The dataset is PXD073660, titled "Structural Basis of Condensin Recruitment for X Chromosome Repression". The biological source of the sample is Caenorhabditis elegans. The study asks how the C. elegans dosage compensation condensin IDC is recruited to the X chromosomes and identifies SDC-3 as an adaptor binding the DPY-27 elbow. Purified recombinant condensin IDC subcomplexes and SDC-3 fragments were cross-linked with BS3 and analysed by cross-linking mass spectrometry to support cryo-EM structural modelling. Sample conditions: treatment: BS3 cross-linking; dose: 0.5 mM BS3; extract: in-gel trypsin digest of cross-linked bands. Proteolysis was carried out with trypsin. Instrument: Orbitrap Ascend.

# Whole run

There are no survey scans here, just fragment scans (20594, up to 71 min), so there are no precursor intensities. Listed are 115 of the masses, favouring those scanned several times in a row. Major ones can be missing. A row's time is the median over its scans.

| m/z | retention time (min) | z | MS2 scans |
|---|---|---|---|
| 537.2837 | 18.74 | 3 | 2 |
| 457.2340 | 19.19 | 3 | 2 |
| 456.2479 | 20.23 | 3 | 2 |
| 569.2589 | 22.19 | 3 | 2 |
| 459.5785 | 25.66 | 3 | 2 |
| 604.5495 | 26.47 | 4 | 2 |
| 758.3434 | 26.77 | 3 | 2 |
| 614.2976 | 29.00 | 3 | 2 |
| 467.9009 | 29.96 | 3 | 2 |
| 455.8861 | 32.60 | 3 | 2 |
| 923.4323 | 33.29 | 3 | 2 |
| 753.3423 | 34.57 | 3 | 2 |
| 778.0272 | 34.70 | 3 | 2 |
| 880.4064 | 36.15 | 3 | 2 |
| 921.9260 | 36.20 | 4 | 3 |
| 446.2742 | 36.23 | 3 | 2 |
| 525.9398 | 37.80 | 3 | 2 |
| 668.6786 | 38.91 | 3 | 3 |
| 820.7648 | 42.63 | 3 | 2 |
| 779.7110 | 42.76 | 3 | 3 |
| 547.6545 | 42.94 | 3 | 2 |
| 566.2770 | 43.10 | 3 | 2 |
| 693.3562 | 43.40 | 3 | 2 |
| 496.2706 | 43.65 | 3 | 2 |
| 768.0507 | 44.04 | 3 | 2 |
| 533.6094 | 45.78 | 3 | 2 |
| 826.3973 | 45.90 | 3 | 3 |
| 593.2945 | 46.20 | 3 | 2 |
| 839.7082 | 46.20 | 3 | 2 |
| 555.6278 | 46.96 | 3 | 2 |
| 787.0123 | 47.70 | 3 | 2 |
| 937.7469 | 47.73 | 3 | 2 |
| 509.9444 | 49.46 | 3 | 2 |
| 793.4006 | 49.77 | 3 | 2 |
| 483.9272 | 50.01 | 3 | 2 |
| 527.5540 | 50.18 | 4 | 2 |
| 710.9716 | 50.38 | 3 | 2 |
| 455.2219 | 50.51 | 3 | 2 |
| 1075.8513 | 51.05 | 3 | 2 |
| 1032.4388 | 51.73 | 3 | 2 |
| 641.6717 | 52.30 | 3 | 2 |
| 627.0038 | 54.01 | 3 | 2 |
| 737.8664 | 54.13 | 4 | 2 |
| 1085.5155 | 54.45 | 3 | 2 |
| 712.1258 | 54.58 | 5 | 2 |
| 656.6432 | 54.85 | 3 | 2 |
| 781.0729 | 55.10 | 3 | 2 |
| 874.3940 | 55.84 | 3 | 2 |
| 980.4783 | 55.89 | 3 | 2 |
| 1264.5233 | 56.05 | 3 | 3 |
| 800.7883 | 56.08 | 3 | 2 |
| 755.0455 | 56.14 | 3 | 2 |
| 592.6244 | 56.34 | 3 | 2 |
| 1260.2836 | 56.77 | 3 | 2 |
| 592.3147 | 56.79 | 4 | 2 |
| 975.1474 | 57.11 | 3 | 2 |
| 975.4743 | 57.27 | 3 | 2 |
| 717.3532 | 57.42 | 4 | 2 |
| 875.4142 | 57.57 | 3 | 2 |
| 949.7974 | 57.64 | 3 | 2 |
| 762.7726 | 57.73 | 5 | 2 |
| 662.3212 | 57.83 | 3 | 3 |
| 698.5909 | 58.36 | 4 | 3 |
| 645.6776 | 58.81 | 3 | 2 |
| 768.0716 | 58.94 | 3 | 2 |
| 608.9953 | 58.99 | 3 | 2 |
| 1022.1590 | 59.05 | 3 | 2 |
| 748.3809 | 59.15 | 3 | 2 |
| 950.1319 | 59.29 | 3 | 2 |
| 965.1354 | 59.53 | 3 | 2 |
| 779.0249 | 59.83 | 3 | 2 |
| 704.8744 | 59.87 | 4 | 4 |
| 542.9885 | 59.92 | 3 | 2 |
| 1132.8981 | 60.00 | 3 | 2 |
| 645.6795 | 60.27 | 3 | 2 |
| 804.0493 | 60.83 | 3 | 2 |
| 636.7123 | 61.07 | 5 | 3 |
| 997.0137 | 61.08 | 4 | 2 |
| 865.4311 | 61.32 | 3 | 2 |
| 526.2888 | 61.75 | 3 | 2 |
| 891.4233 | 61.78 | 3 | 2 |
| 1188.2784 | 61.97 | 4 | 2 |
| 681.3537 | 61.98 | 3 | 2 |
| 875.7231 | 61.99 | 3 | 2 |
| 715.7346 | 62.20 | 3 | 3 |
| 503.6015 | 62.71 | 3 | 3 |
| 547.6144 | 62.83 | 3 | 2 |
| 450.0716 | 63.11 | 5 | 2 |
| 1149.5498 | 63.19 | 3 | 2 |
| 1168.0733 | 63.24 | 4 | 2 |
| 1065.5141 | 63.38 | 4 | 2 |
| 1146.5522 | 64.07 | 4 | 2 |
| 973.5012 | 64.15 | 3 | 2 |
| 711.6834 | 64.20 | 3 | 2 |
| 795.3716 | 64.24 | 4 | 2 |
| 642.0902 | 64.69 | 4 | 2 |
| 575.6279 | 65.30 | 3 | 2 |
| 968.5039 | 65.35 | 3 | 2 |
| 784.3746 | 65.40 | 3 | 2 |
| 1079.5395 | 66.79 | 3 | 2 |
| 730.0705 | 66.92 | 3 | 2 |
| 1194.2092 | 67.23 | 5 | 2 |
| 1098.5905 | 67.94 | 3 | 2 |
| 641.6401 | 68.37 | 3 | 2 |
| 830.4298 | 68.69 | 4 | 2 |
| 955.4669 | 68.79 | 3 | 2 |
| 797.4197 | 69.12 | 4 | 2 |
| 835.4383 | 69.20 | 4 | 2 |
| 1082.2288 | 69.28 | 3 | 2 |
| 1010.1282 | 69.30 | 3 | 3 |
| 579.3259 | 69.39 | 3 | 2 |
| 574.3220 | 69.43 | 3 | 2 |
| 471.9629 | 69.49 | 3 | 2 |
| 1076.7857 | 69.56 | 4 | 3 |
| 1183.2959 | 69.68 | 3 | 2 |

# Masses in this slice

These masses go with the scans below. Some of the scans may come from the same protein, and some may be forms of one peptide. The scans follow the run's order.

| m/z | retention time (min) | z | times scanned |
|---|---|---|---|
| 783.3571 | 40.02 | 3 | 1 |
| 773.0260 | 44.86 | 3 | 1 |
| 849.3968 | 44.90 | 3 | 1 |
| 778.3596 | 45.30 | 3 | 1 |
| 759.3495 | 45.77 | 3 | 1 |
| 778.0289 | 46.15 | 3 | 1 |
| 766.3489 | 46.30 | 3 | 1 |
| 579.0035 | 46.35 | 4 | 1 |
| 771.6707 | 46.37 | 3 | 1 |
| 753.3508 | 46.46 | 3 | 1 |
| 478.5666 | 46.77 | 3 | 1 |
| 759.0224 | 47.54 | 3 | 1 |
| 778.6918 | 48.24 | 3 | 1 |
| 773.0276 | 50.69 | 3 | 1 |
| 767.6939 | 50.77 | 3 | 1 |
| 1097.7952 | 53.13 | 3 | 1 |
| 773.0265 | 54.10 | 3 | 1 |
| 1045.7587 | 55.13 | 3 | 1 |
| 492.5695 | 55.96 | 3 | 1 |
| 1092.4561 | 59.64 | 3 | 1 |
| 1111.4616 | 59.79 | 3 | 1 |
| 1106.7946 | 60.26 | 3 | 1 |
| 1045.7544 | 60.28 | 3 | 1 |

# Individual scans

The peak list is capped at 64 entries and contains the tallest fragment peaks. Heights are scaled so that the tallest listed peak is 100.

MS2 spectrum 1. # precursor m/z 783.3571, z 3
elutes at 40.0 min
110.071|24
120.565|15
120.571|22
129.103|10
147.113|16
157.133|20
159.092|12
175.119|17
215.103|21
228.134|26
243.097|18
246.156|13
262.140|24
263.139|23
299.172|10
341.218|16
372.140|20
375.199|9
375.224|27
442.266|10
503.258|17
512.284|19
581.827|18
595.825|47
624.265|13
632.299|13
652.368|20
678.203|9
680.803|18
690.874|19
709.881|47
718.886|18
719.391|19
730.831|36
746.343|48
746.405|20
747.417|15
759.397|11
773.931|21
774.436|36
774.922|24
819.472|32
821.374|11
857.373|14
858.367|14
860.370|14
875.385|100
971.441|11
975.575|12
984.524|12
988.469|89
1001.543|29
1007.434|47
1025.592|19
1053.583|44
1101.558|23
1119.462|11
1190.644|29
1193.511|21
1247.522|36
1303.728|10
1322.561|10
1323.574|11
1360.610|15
Best candidate: VQLTQM(+15.99)DDD(+57.02)QLLENEQEAR
P(correct): 25%
Not ruled out: VQLTQM(+15.99)D(+57.02)DDQLLENEQEAR, 25%; VQLTQM(+15.99)DD(+57.02)DQLLENEQEAR, 25%
Same sequence; the site is what is uncertain.
Protein: Condensin complex subunit 1 (dpy-28, Q9U2M1), if the peptide is right
What each peak is for the first candidate: 175.12 is y1; 246.16 is y2; 375.20 is y3; 503.26 is y4; 632.30 is y5; 746.34 is y6; 875.39 is y7; 988.47 is y8; 1101.56 is y9; 228.13 is b2; 341.22 is b3; 442.27 is b4; 1119.46 is b9; 1247.52 is b10; 1360.61 is b11; 857.37 is y7-H2O; 858.37 is y7-NH3; 971.44 is y8-NH3

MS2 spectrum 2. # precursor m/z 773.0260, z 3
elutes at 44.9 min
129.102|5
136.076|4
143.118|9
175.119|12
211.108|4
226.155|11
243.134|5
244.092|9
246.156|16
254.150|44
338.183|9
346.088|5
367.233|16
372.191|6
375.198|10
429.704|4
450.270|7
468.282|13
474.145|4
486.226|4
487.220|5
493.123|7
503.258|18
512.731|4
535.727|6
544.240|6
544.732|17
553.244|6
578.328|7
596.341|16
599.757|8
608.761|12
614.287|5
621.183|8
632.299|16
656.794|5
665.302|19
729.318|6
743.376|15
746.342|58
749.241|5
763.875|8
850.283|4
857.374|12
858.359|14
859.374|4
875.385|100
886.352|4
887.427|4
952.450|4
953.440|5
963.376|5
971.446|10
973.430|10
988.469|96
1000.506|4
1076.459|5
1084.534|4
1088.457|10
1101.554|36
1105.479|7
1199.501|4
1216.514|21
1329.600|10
Best candidate: (+26.02)-VQLTQM(+15.99)DDDQLLENEQEAR
P(correct): 75%
Not ruled out: none
Protein: Condensin complex subunit 1 (dpy-28, Q9U2M1), if the peptide is right
What each peak is: 175.12 is y1; 246.16 is y2; 375.20 is y3; 503.26 is y4; 632.30 is y5; 746.34 is y6; 875.39 is y7; 988.47 is y8; 1101.55 is y9; 254.15 is b2; 367.23 is b3; 468.28 is b4; 596.34 is b5; 743.38 is b6; 973.43 is b8; 1088.46 is b9; 1216.51 is b10; 1329.60 is b11; 486.23 is y4-NH3; 614.29 is y5-H2O; 729.32 is y6-NH3; 857.37 is y7-H2O; 858.36 is y7-NH3; 971.45 is y8-NH3; 1084.53 is y9-NH3; 450.27 is b4-H2O; 578.33 is b5-H2O; 226.16 is a2; 243.13 is int. LE; 244.09 is int. DQ; 346.09 is int. DDD; 474.15 is int. DDDQ; 493.12 is int. M(+15.99)DDD

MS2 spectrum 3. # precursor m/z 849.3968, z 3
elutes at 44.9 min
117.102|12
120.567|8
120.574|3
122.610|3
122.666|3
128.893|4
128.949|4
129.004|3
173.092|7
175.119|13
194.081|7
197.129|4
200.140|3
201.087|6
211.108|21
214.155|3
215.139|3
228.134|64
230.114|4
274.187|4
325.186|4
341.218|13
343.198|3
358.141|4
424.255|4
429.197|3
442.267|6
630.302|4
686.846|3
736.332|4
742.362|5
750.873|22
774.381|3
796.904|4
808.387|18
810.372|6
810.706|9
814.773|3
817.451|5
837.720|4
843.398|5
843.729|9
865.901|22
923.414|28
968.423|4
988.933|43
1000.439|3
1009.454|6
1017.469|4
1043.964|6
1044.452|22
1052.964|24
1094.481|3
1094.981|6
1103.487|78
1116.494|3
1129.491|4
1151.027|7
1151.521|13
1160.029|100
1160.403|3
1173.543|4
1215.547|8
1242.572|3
Best candidate: VQLTQMDDDQLLENEQEARDR
P(correct): 99%
Not ruled out: none
Protein: Condensin complex subunit 1 (dpy-28, Q9U2M1)
What each peak is: 175.12 is y1; 774.38 is y6; 1017.47 is y8; 630.30 is y10++; 686.85 is y11++; 750.87 is y12++; 808.39 is y13++; 865.90 is y14++; 923.41 is y15++; 988.93 is y16++; 1052.96 is y17++; 1103.49 is y18++; 1160.03 is y19++; 228.13 is b2; 341.22 is b3; 442.27 is b4; 1000.44 is y8-NH3; 1129.49 is y9-NH3; 1242.57 is y10-NH3; 742.36 is y12-NH3++; 1043.96 is y17-H2O++; 1044.45 is y17-NH3++; 1094.48 is y18-H2O++; 1094.98 is y18-NH3++; 1151.03 is y19-H2O++; 1151.52 is y19-NH3++; 1215.55 is y20-NH3++; 211.11 is b2-NH3; 424.26 is b4-H2O; 200.14 is a2; 843.40 is prec-H2O+++; 843.73 is prec-NH3+++; 173.09 is int. EA-CO; 197.13 is int. LT-H2O; 201.09 is int. EA; 215.14 is int. LT; 230.11 is int. TQ; 325.19 is int. QLT-H2O; 343.20 is int. QLT

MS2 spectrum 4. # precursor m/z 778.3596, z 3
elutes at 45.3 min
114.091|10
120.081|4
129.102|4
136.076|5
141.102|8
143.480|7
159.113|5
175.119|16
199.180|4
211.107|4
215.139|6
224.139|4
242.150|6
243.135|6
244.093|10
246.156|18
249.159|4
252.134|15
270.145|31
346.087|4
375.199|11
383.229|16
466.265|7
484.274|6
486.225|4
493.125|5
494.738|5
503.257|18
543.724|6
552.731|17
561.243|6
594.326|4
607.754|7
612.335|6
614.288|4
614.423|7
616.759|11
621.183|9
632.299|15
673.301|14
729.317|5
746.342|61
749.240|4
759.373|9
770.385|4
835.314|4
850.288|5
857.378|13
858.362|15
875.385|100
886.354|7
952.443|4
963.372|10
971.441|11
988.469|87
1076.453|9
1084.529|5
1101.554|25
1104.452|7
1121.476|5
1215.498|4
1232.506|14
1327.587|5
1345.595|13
Best candidate: (+42.01)-VQLTQM(+15.99)DDDQLLENEQEAR
P(correct): 80%
Not ruled out: none
Protein: Condensin complex subunit 1 (dpy-28, Q9U2M1), if the peptide is right
What each peak is: 175.12 is y1; 246.16 is y2; 375.20 is y3; 503.26 is y4; 252.13 is y4++; 632.30 is y5; 746.34 is y6; 875.39 is y7; 988.47 is y8; 494.74 is y8++; 1101.55 is y9; 270.15 is b2; 383.23 is b3; 484.27 is b4; 612.34 is b5; 759.37 is b6; 1104.45 is b9; 1232.51 is b10; 1345.60 is b11; 614.29 is y5-H2O; 729.32 is y6-NH3; 858.36 is y7-NH3; 971.44 is y8-NH3; 1084.53 is y9-NH3; 466.27 is b4-H2O; 594.33 is b5-H2O; 857.38 is b7-NH3; 1327.59 is b11-H2O; 114.09 is a1; 242.15 is a2; 1076.45 is a9; 215.14 is int. LT; 243.14 is int. LE; 244.09 is int. DQ; 346.09 is int. DDD; 493.13 is int. M(+15.99)DDD

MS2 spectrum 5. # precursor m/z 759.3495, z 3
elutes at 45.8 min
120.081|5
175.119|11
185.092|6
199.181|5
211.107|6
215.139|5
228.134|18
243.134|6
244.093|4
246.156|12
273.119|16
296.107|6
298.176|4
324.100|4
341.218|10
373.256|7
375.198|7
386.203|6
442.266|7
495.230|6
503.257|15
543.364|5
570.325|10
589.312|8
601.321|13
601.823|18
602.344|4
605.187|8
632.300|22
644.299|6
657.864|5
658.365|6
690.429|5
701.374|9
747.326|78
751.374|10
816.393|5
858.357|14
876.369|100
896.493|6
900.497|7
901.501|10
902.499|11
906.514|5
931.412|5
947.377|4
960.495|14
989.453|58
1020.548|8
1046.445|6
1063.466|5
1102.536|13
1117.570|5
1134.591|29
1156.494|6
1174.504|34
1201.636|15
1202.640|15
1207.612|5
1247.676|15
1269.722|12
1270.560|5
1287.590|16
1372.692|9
Relative to scan 3, the neutral mass is about 270.14 Da lighter. Shared peaks include that scan's b2, b3, b4 and y1. Shifted by that mass, divided by the ion's charge: that scan's y8 to 747.33 (y6 here), y10++ to 495.23 (y8++ here).
Best candidate: VQLTQMDDDQLLEN(+0.98)EQEAR
P(correct): 99%
Not ruled out: none
Protein: Condensin complex subunit 1 (dpy-28, Q9U2M1)
What each peak is: 175.12 is y1; 246.16 is y2; 375.20 is y3; 503.26 is y4; 632.30 is y5; 747.33 is y6; 876.37 is y7; 989.45 is y8; 495.23 is y8++; 1102.54 is y9; 228.13 is b2; 341.22 is b3; 442.27 is b4; 570.33 is b5; 816.39 is b7; 931.41 is b8; 1046.45 is b9; 1174.50 is b10; 1287.59 is b11; 858.36 is y7-H2O; 211.11 is b2-NH3; 1156.49 is b10-H2O; 1270.56 is b11-NH3; 215.14 is int. LT; 243.13 is int. LE; 244.09 is int. DQ

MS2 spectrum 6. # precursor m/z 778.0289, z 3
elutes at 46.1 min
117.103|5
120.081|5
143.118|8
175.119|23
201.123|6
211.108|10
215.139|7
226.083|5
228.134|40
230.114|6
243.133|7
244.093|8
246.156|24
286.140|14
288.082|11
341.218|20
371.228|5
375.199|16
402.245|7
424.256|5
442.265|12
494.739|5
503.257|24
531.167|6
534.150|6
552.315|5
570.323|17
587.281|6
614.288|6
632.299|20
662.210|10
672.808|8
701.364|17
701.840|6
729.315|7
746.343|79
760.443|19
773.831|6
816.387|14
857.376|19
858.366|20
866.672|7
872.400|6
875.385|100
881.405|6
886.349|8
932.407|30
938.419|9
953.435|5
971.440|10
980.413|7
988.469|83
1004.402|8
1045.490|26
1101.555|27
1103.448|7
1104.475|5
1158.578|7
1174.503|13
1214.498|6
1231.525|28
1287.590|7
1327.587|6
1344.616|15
Best candidate: VQLTQMDDD(+57.02)QLLENEQEAR
P(correct): 45%
Not ruled out: VQLTQMDD(+57.02)DQLLENEQEAR, 20%; VQLTQMD(+57.02)DDQLLENEQEAR, 5%
Same sequence; the site is what is uncertain.
Protein: Condensin complex subunit 1 (dpy-28, Q9U2M1), if the peptide is right
What each peak is for the first candidate: 175.12 is y1; 246.16 is y2; 375.20 is y3; 503.26 is y4; 632.30 is y5; 746.34 is y6; 875.39 is y7; 988.47 is y8; 494.74 is y8++; 1101.56 is y9; 228.13 is b2; 341.22 is b3; 442.27 is b4; 570.32 is b5; 701.36 is b6; 816.39 is b7; 1231.53 is b10; 1344.62 is b11; 614.29 is y5-H2O; 729.32 is y6-NH3; 857.38 is y7-H2O; 858.37 is y7-NH3; 971.44 is y8-NH3; 211.11 is b2-NH3; 424.26 is b4-H2O; 552.32 is b5-H2O; 1214.50 is b10-NH3; 1327.59 is b11-NH3; 215.14 is int. LT; 226.08 is int. EN-H2O; 230.11 is int. TQ; 243.13 is int. LE; 244.09 is int. EN; 288.08 is int. DD(+57.02); 531.17 is int. DDD(+57.02)Q; 534.15 is int. MDDD(+57.02)

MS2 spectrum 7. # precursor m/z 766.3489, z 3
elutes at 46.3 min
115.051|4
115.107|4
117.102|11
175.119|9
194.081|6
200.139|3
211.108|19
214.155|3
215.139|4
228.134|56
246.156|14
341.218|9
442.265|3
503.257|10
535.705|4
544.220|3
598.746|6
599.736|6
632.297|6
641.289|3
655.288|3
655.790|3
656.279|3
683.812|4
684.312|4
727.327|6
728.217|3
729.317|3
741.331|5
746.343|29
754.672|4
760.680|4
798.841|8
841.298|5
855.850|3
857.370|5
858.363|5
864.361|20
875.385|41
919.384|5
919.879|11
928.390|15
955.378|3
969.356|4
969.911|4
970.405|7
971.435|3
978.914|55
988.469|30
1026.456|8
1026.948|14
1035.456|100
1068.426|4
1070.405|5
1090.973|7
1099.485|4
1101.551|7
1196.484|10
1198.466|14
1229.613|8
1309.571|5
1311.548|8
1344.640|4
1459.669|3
Against scan 5, the neutral mass is about 21.00 Da heavier. Recurring here: scan 5's b2, b3, b4, y1, y2, y4 and y5.
Best candidate: VQLTQMDDDQLLENEQEAR and a sodium ion in place of a proton (+21.982 Da), position not fixed by the fragments
P(correct): 90%
Not ruled out: none
Protein: Condensin complex subunit 1 (dpy-28, Q9U2M1)
What each peak is: 175.12 is y1; 246.16 is y2; 503.26 is y4; 632.30 is y5; 746.34 is y6; 875.39 is y7; 988.47 is y8; 1101.55 is y9; 1229.61 is y10; 1344.64 is y11; 741.33 is y12++; 798.84 is y13++; 864.36 is y14++; 928.39 is y15++; 978.91 is y16++; 1035.46 is y17++; 1099.49 is y18++; 228.13 is b2; 341.22 is b3; 442.27 is b4; 1068.43 is b9; 1196.48 is b10; 1309.57 is b11; 729.32 is y6-NH3; 857.37 is y7-H2O; 858.36 is y7-NH3; 971.44 is y8-NH3; 855.85 is y14-NH3++; 919.38 is y15-H2O++; 919.88 is y15-NH3++; 969.91 is y16-H2O++; 970.41 is y16-NH3++; 1026.46 is y17-H2O++; 1026.95 is y17-NH3++; 1090.97 is y18-NH3++; 211.11 is b2-NH3; 200.14 is a2; 760.68 is prec-NH3+++; 215.14 is int. LT

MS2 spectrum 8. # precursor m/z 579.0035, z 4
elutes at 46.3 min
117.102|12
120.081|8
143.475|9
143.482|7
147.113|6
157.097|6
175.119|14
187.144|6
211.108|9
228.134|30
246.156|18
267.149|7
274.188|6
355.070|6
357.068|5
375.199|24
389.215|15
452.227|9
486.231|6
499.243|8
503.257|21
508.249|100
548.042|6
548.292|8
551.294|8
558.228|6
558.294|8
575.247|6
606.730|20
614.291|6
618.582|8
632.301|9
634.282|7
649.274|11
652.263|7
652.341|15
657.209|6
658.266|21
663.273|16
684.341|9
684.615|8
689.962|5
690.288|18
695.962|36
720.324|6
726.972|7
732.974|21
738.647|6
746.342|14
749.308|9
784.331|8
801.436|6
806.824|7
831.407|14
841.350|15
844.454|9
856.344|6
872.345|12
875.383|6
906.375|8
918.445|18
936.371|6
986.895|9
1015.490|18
Against scan 7, this peptide measures about 15.96 Da heavier. Shared peaks include that scan's b2, y1, y2, y4, y5, y6 and y7. Moved by the same mass, divided by the ion's charge: scan 7's y12++ to 749.31, y13++ to 806.82, y14++ to 872.35, y15++ to 936.37, y16++ to 986.90.
Best candidate: VQLTQMDDDQLLENEQEAR with a calcium ion in place of two protons (+37.947 Da) (unlocalised)
P(correct): 90%
Not ruled out: none
Protein: Condensin complex subunit 1 (dpy-28, Q9U2M1)
What each peak is: 175.12 is y1; 246.16 is y2; 375.20 is y3; 503.26 is y4; 632.30 is y5; 746.34 is y6; 875.38 is y7; 749.31 is y12++; 806.82 is y13++; 872.35 is y14++; 936.37 is y15++; 986.90 is y16++; 228.13 is b2; 486.23 is y4-NH3; 614.29 is y5-H2O; 211.11 is b2-NH3; 684.34 is b6-NH3

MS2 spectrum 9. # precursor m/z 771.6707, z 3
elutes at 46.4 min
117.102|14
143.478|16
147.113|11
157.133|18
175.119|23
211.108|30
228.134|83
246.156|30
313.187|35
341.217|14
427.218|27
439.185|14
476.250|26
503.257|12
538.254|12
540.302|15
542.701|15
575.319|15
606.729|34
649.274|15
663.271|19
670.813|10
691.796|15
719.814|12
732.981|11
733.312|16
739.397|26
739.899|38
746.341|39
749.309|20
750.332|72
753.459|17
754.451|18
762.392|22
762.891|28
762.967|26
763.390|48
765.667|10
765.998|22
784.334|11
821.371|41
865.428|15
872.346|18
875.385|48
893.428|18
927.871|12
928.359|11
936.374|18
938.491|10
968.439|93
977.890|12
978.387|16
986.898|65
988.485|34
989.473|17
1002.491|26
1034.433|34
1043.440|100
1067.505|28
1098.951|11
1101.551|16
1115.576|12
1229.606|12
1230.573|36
Best candidate: unassigned

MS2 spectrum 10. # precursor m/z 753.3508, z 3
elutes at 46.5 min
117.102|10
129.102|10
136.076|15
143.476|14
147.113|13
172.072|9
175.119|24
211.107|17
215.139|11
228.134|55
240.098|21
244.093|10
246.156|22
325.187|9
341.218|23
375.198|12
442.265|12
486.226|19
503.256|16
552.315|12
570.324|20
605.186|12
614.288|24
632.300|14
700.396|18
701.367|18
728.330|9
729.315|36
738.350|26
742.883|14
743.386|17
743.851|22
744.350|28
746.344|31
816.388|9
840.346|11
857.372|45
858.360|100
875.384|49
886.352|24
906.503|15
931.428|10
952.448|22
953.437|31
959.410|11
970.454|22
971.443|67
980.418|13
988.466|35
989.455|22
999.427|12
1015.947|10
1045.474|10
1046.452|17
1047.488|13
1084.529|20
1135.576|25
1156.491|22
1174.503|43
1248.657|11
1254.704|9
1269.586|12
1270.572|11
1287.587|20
Best candidate: none found

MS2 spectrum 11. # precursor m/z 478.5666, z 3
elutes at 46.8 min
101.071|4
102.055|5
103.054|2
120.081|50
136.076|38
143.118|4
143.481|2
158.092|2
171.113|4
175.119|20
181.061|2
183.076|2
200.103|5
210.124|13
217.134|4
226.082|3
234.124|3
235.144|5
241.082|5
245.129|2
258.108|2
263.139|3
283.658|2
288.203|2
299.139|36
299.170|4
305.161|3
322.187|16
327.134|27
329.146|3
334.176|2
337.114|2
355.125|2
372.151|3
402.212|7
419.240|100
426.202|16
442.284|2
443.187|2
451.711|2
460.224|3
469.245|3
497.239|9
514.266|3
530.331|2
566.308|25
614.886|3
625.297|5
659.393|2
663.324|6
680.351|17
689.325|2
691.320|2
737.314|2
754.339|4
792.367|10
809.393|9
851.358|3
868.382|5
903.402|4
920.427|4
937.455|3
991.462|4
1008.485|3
Best candidate: YYVAQENFPFR
P(correct): 99%
Not ruled out: none
Protein: Condensin complex subunit 1 (dpy-28, Q9U2M1)
What each peak is: 175.12 is y1; 322.19 is y2; 419.24 is y3; 210.12 is y3++; 566.31 is y4; 283.66 is y4++; 680.35 is y5; 809.39 is y6; 937.46 is y7; 1008.49 is y8; 327.13 is b2; 426.20 is b3; 497.24 is b4; 625.30 is b5; 754.34 is b6; 868.38 is b7; 158.09 is y1-NH3; 305.16 is y2-NH3; 402.21 is y3-NH3; 663.32 is y5-NH3; 792.37 is y6-NH3; 920.43 is y7-NH3; 460.22 is y7-H2O++; 991.46 is y8-NH3; 737.31 is b6-NH3; 851.36 is b7-NH3; 299.14 is a2; 469.25 is a4; 143.12 is int. VA-CO; 171.11 is int. VA; 200.10 is int. AQ; 217.13 is int. FP-CO; 235.14 is int. YV-CO; 245.13 is int. FP; 258.11 is int. QE; 263.14 is int. YV; 299.17 is int. VAQ; 329.15 is int. AQE; 334.18 is int. YVA; 372.15 is int. QEN; 443.19 is int. AQEN; 101.07 is imm(Q); 102.06 is imm(E); 120.08 is imm(F); 136.08 is imm(Y)

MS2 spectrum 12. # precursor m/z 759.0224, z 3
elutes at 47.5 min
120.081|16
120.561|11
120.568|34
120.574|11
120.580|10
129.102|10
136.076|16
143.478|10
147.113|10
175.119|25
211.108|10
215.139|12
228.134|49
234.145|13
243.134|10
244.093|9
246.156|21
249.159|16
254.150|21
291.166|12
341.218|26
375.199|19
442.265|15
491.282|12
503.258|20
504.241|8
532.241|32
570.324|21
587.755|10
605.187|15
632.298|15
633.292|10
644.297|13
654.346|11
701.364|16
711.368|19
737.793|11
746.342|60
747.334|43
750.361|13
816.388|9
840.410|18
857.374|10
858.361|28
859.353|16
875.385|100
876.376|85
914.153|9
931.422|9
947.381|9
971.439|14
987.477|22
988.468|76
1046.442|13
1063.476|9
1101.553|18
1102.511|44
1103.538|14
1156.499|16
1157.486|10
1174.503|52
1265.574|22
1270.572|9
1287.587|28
Relative to scan 5, the neutral mass is about 0.98 Da lighter. The peaks in common include scan 5's b9, b10, b11, y1, y2, y3, y4 and y5. Moved by the same mass: that scan's y6 to 746.34, y7 to 875.39, y8 to 988.47, y9 to 1101.55.
Best candidate: VQLTQMDDDQLLENEQEAR
P(correct): 99%
Not ruled out: none
Protein: Condensin complex subunit 1 (dpy-28, Q9U2M1)
What each peak is: 175.12 is y1; 246.16 is y2; 375.20 is y3; 503.26 is y4; 632.30 is y5; 746.34 is y6; 875.39 is y7; 988.47 is y8; 1101.55 is y9; 228.13 is b2; 341.22 is b3; 442.27 is b4; 570.32 is b5; 701.36 is b6; 816.39 is b7; 931.42 is b8; 1046.44 is b9; 1174.50 is b10; 1287.59 is b11; 857.37 is y7-H2O; 858.36 is y7-NH3; 971.44 is y8-NH3; 211.11 is b2-NH3; 1156.50 is b10-H2O; 1157.49 is b10-NH3; 1270.57 is b11-NH3; 215.14 is int. LT; 243.13 is int. LE; 244.09 is int. DQ

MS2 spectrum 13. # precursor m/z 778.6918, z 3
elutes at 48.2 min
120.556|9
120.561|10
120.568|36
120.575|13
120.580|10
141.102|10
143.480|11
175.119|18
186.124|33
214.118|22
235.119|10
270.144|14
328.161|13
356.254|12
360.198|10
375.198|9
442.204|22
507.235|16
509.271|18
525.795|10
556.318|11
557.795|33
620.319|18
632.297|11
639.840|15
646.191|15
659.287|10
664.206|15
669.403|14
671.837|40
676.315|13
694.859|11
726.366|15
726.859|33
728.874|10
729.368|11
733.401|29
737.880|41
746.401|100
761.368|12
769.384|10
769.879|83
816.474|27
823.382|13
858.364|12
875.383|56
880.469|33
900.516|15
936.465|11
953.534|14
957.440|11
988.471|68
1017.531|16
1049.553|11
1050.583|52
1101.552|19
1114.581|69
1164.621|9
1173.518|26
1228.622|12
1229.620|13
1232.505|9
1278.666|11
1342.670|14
Best candidate: (+43.01)-VQLTQM(+15.99)DDDQLLENEQEAR
P(correct): 35%
Not ruled out: none
Protein: Condensin complex subunit 1 (dpy-28, Q9U2M1), if the peptide is right
What each peak is: 175.12 is y1; 375.20 is y3; 632.30 is y5; 988.47 is y8; 1101.55 is y9; 1229.62 is y10; 875.38 is b7; 858.36 is b7-NH3

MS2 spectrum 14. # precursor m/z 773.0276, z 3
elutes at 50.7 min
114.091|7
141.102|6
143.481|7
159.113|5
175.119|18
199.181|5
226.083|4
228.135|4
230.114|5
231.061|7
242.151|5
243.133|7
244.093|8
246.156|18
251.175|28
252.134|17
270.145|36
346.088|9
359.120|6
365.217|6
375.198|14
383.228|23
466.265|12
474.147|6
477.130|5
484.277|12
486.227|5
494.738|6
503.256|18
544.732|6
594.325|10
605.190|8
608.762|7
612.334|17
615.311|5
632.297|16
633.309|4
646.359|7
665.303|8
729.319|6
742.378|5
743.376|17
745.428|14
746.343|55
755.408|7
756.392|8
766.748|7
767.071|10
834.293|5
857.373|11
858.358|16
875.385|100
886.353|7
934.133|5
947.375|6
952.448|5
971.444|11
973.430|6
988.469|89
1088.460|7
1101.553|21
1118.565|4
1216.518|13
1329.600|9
Relative to scan 12, the neutral mass is about 42.02 Da heavier. The peaks in common include that scan's y2, y3, y4, y5, y6, y7, y8 and y9. Moved by the same mass: that scan's b2 to 270.15, b3 to 383.23, b4 to 484.28, b5 to 612.33, b6 to 743.38.
Best candidate: (+42.01)-VQLTQMDDDQLLENEQEAR
P(correct): 70%
Not ruled out: none
Protein: Condensin complex subunit 1 (dpy-28, Q9U2M1), if the peptide is right
What each peak is: 175.12 is y1; 246.16 is y2; 375.20 is y3; 503.26 is y4; 252.13 is y4++; 632.30 is y5; 746.34 is y6; 875.39 is y7; 988.47 is y8; 494.74 is y8++; 1101.55 is y9; 615.31 is y10++; 270.15 is b2; 383.23 is b3; 484.28 is b4; 612.33 is b5; 743.38 is b6; 973.43 is b8; 1088.46 is b9; 1216.52 is b10; 1329.60 is b11; 486.23 is y4-NH3; 729.32 is y6-NH3; 857.37 is y7-H2O; 858.36 is y7-NH3; 971.44 is y8-NH3; 365.22 is b3-H2O; 466.27 is b4-H2O; 594.33 is b5-H2O; 114.09 is a1; 242.15 is a2; 230.11 is int. TQ; 231.06 is int. DD; 243.13 is int. LE; 244.09 is int. DQ; 346.09 is int. DDD; 359.12 is int. DDQ; 474.15 is int. DDDQ; 477.13 is int. MDDD

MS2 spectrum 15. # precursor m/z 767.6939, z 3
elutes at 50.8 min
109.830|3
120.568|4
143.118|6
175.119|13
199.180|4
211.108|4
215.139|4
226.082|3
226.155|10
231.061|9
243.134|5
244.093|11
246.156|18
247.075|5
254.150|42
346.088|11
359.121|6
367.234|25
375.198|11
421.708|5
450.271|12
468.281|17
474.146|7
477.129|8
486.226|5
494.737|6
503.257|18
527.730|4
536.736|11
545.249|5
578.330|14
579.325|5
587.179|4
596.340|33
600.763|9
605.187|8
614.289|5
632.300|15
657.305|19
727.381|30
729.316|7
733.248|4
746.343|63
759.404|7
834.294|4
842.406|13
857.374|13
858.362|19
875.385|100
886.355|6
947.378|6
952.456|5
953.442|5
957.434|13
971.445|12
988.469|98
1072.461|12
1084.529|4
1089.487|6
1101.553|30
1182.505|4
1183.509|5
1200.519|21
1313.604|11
Relative to scan 12, this peptide measures about 26.01 Da heavier. Recurring here: scan 12's y2, y3, y4, y5, y6, y7, y8 and y9. Shifted by that mass: that scan's b2 to 254.15, b3 to 367.23, b4 to 468.28, b5 to 596.34, b6 to 727.38.
Best candidate: (+26.02)-VQLTQMDDDQLLENEQEAR
P(correct): 85%
Not ruled out: none
Protein: Condensin complex subunit 1 (dpy-28, Q9U2M1)
What each peak is: 175.12 is y1; 246.16 is y2; 375.20 is y3; 503.26 is y4; 632.30 is y5; 746.34 is y6; 875.39 is y7; 988.47 is y8; 494.74 is y8++; 1101.55 is y9; 254.15 is b2; 367.23 is b3; 468.28 is b4; 596.34 is b5; 727.38 is b6; 842.41 is b7; 957.43 is b8; 1072.46 is b9; 1200.52 is b10; 1313.60 is b11; 486.23 is y4-NH3; 614.29 is y5-H2O; 729.32 is y6-NH3; 857.37 is y7-H2O; 858.36 is y7-NH3; 971.45 is y8-NH3; 1084.53 is y9-NH3; 450.27 is b4-H2O; 578.33 is b5-H2O; 1182.51 is b10-H2O; 226.16 is a2; 215.14 is int. LT; 231.06 is int. DD; 243.13 is int. LE; 244.09 is int. DQ; 247.08 is int. MD; 346.09 is int. DDD; 359.12 is int. DDQ; 474.15 is int. DDDQ; 477.13 is int. MDDD; 1183.51 is b10-H2O iso1

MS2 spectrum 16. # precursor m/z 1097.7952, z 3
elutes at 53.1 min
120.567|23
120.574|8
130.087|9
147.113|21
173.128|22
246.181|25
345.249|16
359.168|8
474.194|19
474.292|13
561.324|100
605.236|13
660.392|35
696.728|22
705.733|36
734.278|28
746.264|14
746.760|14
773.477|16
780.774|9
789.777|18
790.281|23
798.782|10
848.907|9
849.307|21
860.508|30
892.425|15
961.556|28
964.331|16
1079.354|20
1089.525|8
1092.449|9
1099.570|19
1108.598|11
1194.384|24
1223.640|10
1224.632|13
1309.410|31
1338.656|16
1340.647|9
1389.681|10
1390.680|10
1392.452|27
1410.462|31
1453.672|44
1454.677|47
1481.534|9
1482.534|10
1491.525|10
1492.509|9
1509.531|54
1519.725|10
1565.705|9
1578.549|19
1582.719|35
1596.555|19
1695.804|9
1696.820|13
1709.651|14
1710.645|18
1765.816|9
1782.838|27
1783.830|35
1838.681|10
Best candidate: RSDDMEDDDDDTVSLEDDDM(+15.99)TSLVSEVVK
P(correct): 90%
Not ruled out: none
Protein: Condensin complex subunit 1 (dpy-28, Q9U2M1)
What each peak is: 147.11 is y1; 246.18 is y2; 345.25 is y3; 173.13 is y3++; 474.29 is y4; 561.32 is y5; 660.39 is y6; 773.48 is y7; 860.51 is y8; 961.56 is y9; 1108.60 is y10; 1338.66 is y12; 1453.67 is y13; 1582.72 is y14; 1695.80 is y15; 1782.84 is y16; 359.17 is b3; 474.19 is b4; 605.24 is b5; 734.28 is b6; 849.31 is b7; 964.33 is b8; 1079.35 is b9; 1194.38 is b10; 1309.41 is b11; 1410.46 is b12; 705.73 is b12++; 1509.53 is b13; 1596.56 is b14; 798.78 is b14++; 1709.65 is b15; 1838.68 is b16; 130.09 is y1-NH3; 1389.68 is y13-CH4SO; 1565.71 is y14-NH3; 1765.82 is y16-NH3; 1392.45 is b12-H2O; 696.73 is b12-H2O++; 1491.53 is b13-H2O; 1492.51 is b13-NH3; 746.26 is b13-H2O++; 746.76 is b13-NH3++; 1578.55 is b14-H2O; 789.78 is b14-H2O++; 1481.53 is a13; 790.28 is b14-H2O++ iso1; 1390.68 is y13-CH4SO iso1; 1454.68 is y13 iso1; 1482.53 is a13 iso1; 1696.82 is y15 iso1; 1710.65 is b15 iso1; 1783.83 is y16 iso1

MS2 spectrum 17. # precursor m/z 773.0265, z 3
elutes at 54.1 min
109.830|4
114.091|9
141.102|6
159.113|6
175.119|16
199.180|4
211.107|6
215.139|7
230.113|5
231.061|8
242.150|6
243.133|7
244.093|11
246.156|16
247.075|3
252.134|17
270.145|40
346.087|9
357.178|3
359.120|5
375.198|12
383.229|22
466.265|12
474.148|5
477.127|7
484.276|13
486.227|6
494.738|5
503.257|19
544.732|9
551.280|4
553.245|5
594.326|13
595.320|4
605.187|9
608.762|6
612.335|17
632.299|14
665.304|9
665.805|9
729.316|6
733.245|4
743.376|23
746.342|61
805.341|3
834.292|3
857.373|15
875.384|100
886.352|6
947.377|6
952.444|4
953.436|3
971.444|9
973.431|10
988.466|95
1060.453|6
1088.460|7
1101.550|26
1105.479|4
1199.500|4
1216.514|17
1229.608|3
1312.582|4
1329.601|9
Against scan 12, the neutral mass is about 42.01 Da heavier. The peaks in common include that scan's y2, y3, y4, y5, y6, y7, y8 and y9. Shifted by that mass: scan 12's b2 to 270.15, b3 to 383.23, b4 to 484.28, b5 to 612.34, b6 to 743.38.
Best candidate: (+42.01)-VQLTQMDDDQLLENEQEAR
P(correct): 85%
Not ruled out: none
Protein: Condensin complex subunit 1 (dpy-28, Q9U2M1)
What each peak is: 175.12 is y1; 246.16 is y2; 375.20 is y3; 503.26 is y4; 252.13 is y4++; 632.30 is y5; 746.34 is y6; 875.38 is y7; 988.47 is y8; 494.74 is y8++; 1101.55 is y9; 551.28 is y9++; 1229.61 is y10; 270.15 is b2; 383.23 is b3; 484.28 is b4; 612.34 is b5; 743.38 is b6; 973.43 is b8; 1088.46 is b9; 1216.51 is b10; 1329.60 is b11; 486.23 is y4-NH3; 729.32 is y6-NH3; 857.37 is y7-H2O; 971.44 is y8-NH3; 466.27 is b4-H2O; 594.33 is b5-H2O; 1312.58 is b11-NH3; 114.09 is a1; 242.15 is a2; 215.14 is int. LT; 230.11 is int. TQ; 231.06 is int. DD; 243.13 is int. LE; 244.09 is int. DQ; 247.08 is int. MD; 346.09 is int. DDD; 357.18 is int. DQL; 359.12 is int. DDQ; 474.15 is int. DDDQ; 477.13 is int. MDDD

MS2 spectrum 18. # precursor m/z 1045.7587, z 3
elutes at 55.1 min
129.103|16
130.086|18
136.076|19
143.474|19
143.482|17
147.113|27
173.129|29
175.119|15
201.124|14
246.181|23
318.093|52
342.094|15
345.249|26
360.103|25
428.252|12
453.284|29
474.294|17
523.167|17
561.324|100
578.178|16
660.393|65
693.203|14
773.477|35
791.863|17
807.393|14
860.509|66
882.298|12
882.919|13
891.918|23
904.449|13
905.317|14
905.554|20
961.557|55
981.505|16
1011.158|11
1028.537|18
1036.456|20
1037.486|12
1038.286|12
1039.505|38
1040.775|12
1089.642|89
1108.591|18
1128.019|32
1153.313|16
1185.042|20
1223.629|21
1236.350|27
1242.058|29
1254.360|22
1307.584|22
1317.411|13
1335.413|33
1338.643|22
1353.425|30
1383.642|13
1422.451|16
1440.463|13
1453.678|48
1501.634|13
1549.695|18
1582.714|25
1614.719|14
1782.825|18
Against scan 16, the neutral mass is about 156.11 Da lighter. Recurring here: scan 16's y7, y8, y9, y10, y12, y13, y14 and y16. Moved by the same mass: scan 16's b4 to 318.09 (b3 here), b6 to 578.18 (b5 here), b7 to 693.20 (b6 here), b10 to 1038.29 (b9 here), b11 to 1153.31 (b10 here).
Best candidate: SDDMEDDDDDTVSLEDDDM(+15.99)TSLVSEVVK
P(correct): 99%
Not ruled out: none
Protein: Condensin complex subunit 1 (dpy-28, Q9U2M1)
What each peak is: 147.11 is y1; 246.18 is y2; 345.25 is y3; 173.13 is y3++; 474.29 is y4; 561.32 is y5; 660.39 is y6; 773.48 is y7; 860.51 is y8; 961.56 is y9; 1108.59 is y10; 1223.63 is y11; 1338.64 is y12; 1453.68 is y13; 1582.71 is y14; 791.86 is y14++; 1782.83 is y16; 891.92 is y16++; 318.09 is b3; 578.18 is b5; 693.20 is b6; 1038.29 is b9; 1153.31 is b10; 1254.36 is b11; 1353.43 is b12; 1440.46 is b13; 129.10 is y1-H2O; 130.09 is y1-NH3; 882.92 is y16-H2O++; 1236.35 is b11-H2O; 1335.41 is b12-H2O; 1422.45 is b13-H2O; 201.12 is int. TV; 342.09 is int. EDD-H2O; 360.10 is int. EDD
Looks chimeric with: RQVEEEDEEDELIEEATPSPPPIVVQR (3+, m/z 1045.18): 175.12 is y1; 905.55 is y8; 1089.64 is y10; 1501.63 is b12; 1614.72 is b13

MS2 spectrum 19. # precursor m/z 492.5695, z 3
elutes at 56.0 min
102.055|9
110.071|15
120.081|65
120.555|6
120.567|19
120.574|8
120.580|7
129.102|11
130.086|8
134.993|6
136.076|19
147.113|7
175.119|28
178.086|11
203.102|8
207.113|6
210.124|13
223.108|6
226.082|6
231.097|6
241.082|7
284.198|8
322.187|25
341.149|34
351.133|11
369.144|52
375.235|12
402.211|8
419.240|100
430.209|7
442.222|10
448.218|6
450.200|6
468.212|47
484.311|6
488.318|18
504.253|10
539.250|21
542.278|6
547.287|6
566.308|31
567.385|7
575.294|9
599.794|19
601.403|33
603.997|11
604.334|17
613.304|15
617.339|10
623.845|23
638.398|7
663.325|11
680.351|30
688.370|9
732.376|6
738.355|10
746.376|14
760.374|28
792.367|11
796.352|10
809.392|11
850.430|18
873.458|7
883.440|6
Compared with scan 11, this peptide measures about 42.01 Da heavier. Recurring here: that scan's y1, y2, y3, y3++, y4, y5 and y6. Moved by the same mass: that scan's b2 to 369.14, b3 to 468.21, b4 to 539.25, b6 to 796.35.
Best candidate: (+42.01)-YYVAQENFPFR
P(correct): 90%
Not ruled out: none
Protein: Condensin complex subunit 1 (dpy-28, Q9U2M1)
What each peak is: 175.12 is y1; 322.19 is y2; 419.24 is y3; 210.12 is y3++; 566.31 is y4; 680.35 is y5; 809.39 is y6; 369.14 is b2; 468.21 is b3; 539.25 is b4; 796.35 is b6; 402.21 is y3-NH3; 663.33 is y5-NH3; 792.37 is y6-NH3; 351.13 is b2-H2O; 450.20 is b3-H2O; 178.09 is a1; 341.15 is a2; 738.36 is prec++; 102.06 is imm(E); 120.08 is imm(F); 136.08 is imm(Y)

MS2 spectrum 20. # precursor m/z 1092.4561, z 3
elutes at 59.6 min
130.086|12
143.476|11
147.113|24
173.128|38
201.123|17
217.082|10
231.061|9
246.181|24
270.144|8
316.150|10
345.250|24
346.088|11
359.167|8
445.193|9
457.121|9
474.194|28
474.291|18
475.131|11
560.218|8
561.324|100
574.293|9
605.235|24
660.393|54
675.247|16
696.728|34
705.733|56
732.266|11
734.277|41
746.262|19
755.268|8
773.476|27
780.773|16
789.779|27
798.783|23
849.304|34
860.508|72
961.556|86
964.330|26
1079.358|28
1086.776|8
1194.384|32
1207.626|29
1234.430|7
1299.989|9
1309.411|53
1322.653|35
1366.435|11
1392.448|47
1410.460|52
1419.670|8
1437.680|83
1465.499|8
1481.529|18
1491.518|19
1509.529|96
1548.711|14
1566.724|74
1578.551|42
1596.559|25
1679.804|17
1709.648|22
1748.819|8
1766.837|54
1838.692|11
Against scan 16, this peptide measures about 16.02 Da lighter. The peaks in common include scan 16's y3, y3++, y4, y5, y6, y7, y8 and y9. Shifted by that mass: that scan's y12 to 1322.65, y13 to 1437.68, y14 to 1566.72, y15 to 1679.80, y16 to 1766.84.
Best candidate: RSDDMEDDDDDTVSLEDDDMTSLVSEVVK
P(correct): 99%
Not ruled out: none
Protein: Condensin complex subunit 1 (dpy-28, Q9U2M1)
What each peak is: 147.11 is y1; 246.18 is y2; 345.25 is y3; 173.13 is y3++; 474.29 is y4; 561.32 is y5; 660.39 is y6; 773.48 is y7; 860.51 is y8; 961.56 is y9; 1207.63 is y11; 1322.65 is y12; 1437.68 is y13; 1566.72 is y14; 1679.80 is y15; 1766.84 is y16; 359.17 is b3; 474.19 is b4; 605.24 is b5; 734.28 is b6; 849.30 is b7; 964.33 is b8; 1079.36 is b9; 1194.38 is b10; 1309.41 is b11; 1410.46 is b12; 705.73 is b12++; 1509.53 is b13; 755.27 is b13++; 1596.56 is b14; 798.78 is b14++; 1709.65 is b15; 1838.69 is b16; 130.09 is y1-NH3; 1419.67 is y13-H2O; 1548.71 is y14-H2O; 1748.82 is y16-H2O; 1392.45 is b12-H2O; 696.73 is b12-H2O++; 1491.52 is b13-H2O; 746.26 is b13-H2O++; 1578.55 is b14-H2O; 789.78 is b14-H2O++; 1481.53 is a13; 1086.78 is prec-NH3+++; 201.12 is int. TV; 217.08 is int. DT; 231.06 is int. DD; 316.15 is int. DTV; 346.09 is int. DDD; 445.19 is int. SLED; 475.13 is int. EDDD

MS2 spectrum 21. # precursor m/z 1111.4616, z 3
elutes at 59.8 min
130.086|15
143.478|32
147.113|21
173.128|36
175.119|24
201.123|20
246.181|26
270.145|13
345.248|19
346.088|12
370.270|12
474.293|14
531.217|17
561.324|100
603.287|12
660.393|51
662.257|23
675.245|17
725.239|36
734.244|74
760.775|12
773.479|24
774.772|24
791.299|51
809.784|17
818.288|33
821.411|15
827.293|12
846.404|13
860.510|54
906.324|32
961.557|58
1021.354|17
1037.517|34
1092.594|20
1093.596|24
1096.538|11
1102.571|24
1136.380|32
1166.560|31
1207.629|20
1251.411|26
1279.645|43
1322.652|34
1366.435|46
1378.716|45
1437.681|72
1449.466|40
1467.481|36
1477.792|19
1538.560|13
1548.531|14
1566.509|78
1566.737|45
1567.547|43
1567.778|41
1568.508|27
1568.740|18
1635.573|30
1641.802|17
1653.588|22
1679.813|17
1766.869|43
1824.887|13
Best candidate: RSD(+57.02)DMEDDDDDTVSLEDDDMTSLVSEVVK
P(correct): 25%
Not ruled out: RSDD(+57.02)MEDDDDDTVSLEDDDMTSLVSEVVK, 25%; (+57.02)-RSDDMEDDDDDTVSLEDDDMTSLVSEVVK, 20%
Same sequence; the site is what is uncertain.
Protein: Condensin complex subunit 1 (dpy-28, Q9U2M1), if the peptide is right
What each peak is for the first candidate: 147.11 is y1; 246.18 is y2; 345.25 is y3; 173.13 is y3++; 474.29 is y4; 561.32 is y5; 660.39 is y6; 773.48 is y7; 860.51 is y8; 961.56 is y9; 1092.59 is y10; 1207.63 is y11; 1322.65 is y12; 1437.68 is y13; 1679.81 is y15; 531.22 is b4; 662.26 is b5; 791.30 is b6; 906.32 is b7; 1021.35 is b8; 1136.38 is b9; 1251.41 is b10; 1366.44 is b11; 1467.48 is b12; 734.24 is b12++; 1653.59 is b14; 827.29 is b14++; 130.09 is y1-NH3; 1449.47 is b12-H2O; 725.24 is b12-H2O++; 1548.53 is b13-H2O; 774.77 is b13-H2O++; 1635.57 is b14-H2O; 818.29 is b14-H2O++; 201.12 is int. TV; 346.09 is int. DDD; 1093.60 is y10 iso1

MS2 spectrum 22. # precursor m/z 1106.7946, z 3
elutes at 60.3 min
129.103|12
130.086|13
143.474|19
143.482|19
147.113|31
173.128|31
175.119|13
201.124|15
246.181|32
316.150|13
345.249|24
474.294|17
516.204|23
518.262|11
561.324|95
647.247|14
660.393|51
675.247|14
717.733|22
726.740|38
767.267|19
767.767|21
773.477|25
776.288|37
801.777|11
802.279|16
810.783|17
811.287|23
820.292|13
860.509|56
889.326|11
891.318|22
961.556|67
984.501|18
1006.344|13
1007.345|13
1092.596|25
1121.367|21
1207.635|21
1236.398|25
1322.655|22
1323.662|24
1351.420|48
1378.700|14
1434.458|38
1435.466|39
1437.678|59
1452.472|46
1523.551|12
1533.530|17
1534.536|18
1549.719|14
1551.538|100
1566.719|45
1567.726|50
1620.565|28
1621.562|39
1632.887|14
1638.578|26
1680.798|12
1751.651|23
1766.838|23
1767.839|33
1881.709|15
Against scan 20, the neutral mass is about 43.02 Da heavier. Recurring here: that scan's y6, y7, y8, y9, y12, y13, y14 and y16. Shifted by that mass, divided by the ion's charge: scan 20's b8 to 1007.35, b14++ to 820.29, b16 to 1881.71.
Best candidate: (+43.01)-RSDDMEDDDDDTVSLEDDDMTSLVSEVVK
P(correct): 55%
Not ruled out: none
Protein: Condensin complex subunit 1 (dpy-28, Q9U2M1), if the peptide is right
What each peak is: 147.11 is y1; 246.18 is y2; 345.25 is y3; 173.13 is y3++; 474.29 is y4; 561.32 is y5; 660.39 is y6; 773.48 is y7; 860.51 is y8; 961.56 is y9; 1092.60 is y10; 1322.66 is y12; 1437.68 is y13; 1566.72 is y14; 1766.84 is y16; 1007.35 is b8; 820.29 is b14++; 1881.71 is b16; 129.10 is y1-H2O; 130.09 is y1-NH3; 1435.47 is b12-H2O; 1534.54 is b13-H2O; 767.77 is b13-H2O++; 1621.56 is b14-H2O; 811.29 is b14-H2O++; 201.12 is int. TV; 316.15 is int. DTV; 1323.66 is y12 iso1; 1567.73 is y14 iso1; 1767.84 is y16 iso1

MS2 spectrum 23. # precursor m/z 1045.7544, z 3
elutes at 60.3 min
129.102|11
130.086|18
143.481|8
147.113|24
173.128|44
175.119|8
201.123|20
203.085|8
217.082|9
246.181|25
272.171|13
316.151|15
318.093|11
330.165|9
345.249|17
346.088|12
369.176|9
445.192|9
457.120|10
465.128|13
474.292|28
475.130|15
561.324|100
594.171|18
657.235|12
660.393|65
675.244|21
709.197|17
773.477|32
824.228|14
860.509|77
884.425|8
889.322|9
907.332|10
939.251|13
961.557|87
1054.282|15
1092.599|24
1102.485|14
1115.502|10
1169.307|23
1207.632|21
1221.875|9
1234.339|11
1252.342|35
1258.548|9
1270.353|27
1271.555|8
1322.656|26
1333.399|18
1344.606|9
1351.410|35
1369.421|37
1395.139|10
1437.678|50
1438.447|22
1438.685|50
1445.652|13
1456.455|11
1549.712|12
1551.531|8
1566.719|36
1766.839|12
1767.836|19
The same precursor as scan 18, but 5 min later. A modification may sit on another residue here, which would move the fragments between the two sites. Recurring here: that scan's y3, y3++, y4, y5, y6, y7, y8 and y9.
Best candidate: SDDM(+15.99)EDDDDDTVSLEDDDMTSLVSEVVK
P(correct): 99%
Not ruled out: none
Protein: Condensin complex subunit 1 (dpy-28, Q9U2M1)
What each peak is: 147.11 is y1; 246.18 is y2; 345.25 is y3; 173.13 is y3++; 474.29 is y4; 561.32 is y5; 660.39 is y6; 773.48 is y7; 860.51 is y8; 961.56 is y9; 1092.60 is y10; 1207.63 is y11; 1322.66 is y12; 1437.68 is y13; 1566.72 is y14; 1766.84 is y16; 1271.56 is y23++; 318.09 is b3; 465.13 is b4; 594.17 is b5; 709.20 is b6; 824.23 is b7; 939.25 is b8; 1054.28 is b9; 1169.31 is b10; 1270.35 is b11; 1369.42 is b12; 1456.46 is b13; 129.10 is y1-H2O; 130.09 is y1-NH3; 1252.34 is b11-H2O; 1351.41 is b12-H2O; 1438.45 is b13-H2O; 1551.53 is b14-H2O; 201.12 is int. TV; 217.08 is int. DT; 316.15 is int. DTV; 330.17 is int. SLE; 346.09 is int. DDD; 445.19 is int. SLED; 475.13 is int. EDDD; 1438.69 is y13 iso1; 1767.84 is y16 iso1

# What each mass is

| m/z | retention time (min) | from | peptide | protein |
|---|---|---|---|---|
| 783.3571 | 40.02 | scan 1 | VQLTQM(+15.99)DDD(+57.02)QLLENEQEAR (only a guess) | dpy-28, if the peptide is right |
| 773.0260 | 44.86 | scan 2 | (+26.02)-VQLTQM(+15.99)DDDQLLENEQEAR (uncertain) | dpy-28, if the peptide is right |
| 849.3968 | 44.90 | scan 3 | VQLTQMDDDQLLENEQEARDR | dpy-28 |
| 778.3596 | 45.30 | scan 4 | (+42.01)-VQLTQM(+15.99)DDDQLLENEQEAR (uncertain) | dpy-28, if the peptide is right |
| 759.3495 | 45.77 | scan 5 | VQLTQMDDDQLLEN(+0.98)EQEAR | dpy-28 |
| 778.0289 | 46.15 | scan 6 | VQLTQMDDD(+57.02)QLLENEQEAR (only a guess) | dpy-28, if the peptide is right |
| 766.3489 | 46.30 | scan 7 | VQLTQMDDDQLLENEQEAR with a sodium ion in place of a proton (+21.982 Da) (unlocalised) | dpy-28 |
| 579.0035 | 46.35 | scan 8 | VQLTQMDDDQLLENEQEAR + a calcium ion in place of two protons (+37.947 Da) (site open) | dpy-28 |
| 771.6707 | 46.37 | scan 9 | not assigned | - |
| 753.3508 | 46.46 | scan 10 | not assigned | - |
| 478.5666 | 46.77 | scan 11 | YYVAQENFPFR | dpy-28 |
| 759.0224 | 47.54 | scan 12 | VQLTQMDDDQLLENEQEAR | dpy-28 |
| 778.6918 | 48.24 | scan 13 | (+43.01)-VQLTQM(+15.99)DDDQLLENEQEAR (only a guess) | dpy-28, if the peptide is right |
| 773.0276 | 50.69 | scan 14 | (+42.01)-VQLTQMDDDQLLENEQEAR (uncertain) | dpy-28, if the peptide is right |
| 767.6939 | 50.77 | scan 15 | (+26.02)-VQLTQMDDDQLLENEQEAR | dpy-28 |
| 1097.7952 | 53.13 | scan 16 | RSDDMEDDDDDTVSLEDDDM(+15.99)TSLVSEVVK | dpy-28 |
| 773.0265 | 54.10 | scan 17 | (+42.01)-VQLTQMDDDQLLENEQEAR | dpy-28 |
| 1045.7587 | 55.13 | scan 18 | SDDMEDDDDDTVSLEDDDM(+15.99)TSLVSEVVK | dpy-28 |
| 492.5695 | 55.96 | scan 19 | (+42.01)-YYVAQENFPFR | dpy-28 |
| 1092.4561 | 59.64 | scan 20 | RSDDMEDDDDDTVSLEDDDMTSLVSEVVK | dpy-28 |
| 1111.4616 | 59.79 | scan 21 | RSD(+57.02)DMEDDDDDTVSLEDDDMTSLVSEVVK (only a guess) | dpy-28, if the peptide is right |
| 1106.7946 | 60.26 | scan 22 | (+43.01)-RSDDMEDDDDDTVSLEDDDMTSLVSEVVK (uncertain) | dpy-28, if the peptide is right |
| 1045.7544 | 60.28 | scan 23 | SDDM(+15.99)EDDDDDTVSLEDDDMTSLVSEVVK | dpy-28 |

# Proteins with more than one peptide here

- Scans 3, 5, 7, 8, 11, 12, 15, 16, 17, 18, 19, 20 and 23: 5 peptides of Condensin complex subunit 1 (dpy-28, Q9U2M1). These scans cover residues 590-600, 610-638 and 653-673 of its 1499 residues. Scans 1, 2, 4, 6, 13, 14, 21 and 22 may belong here too.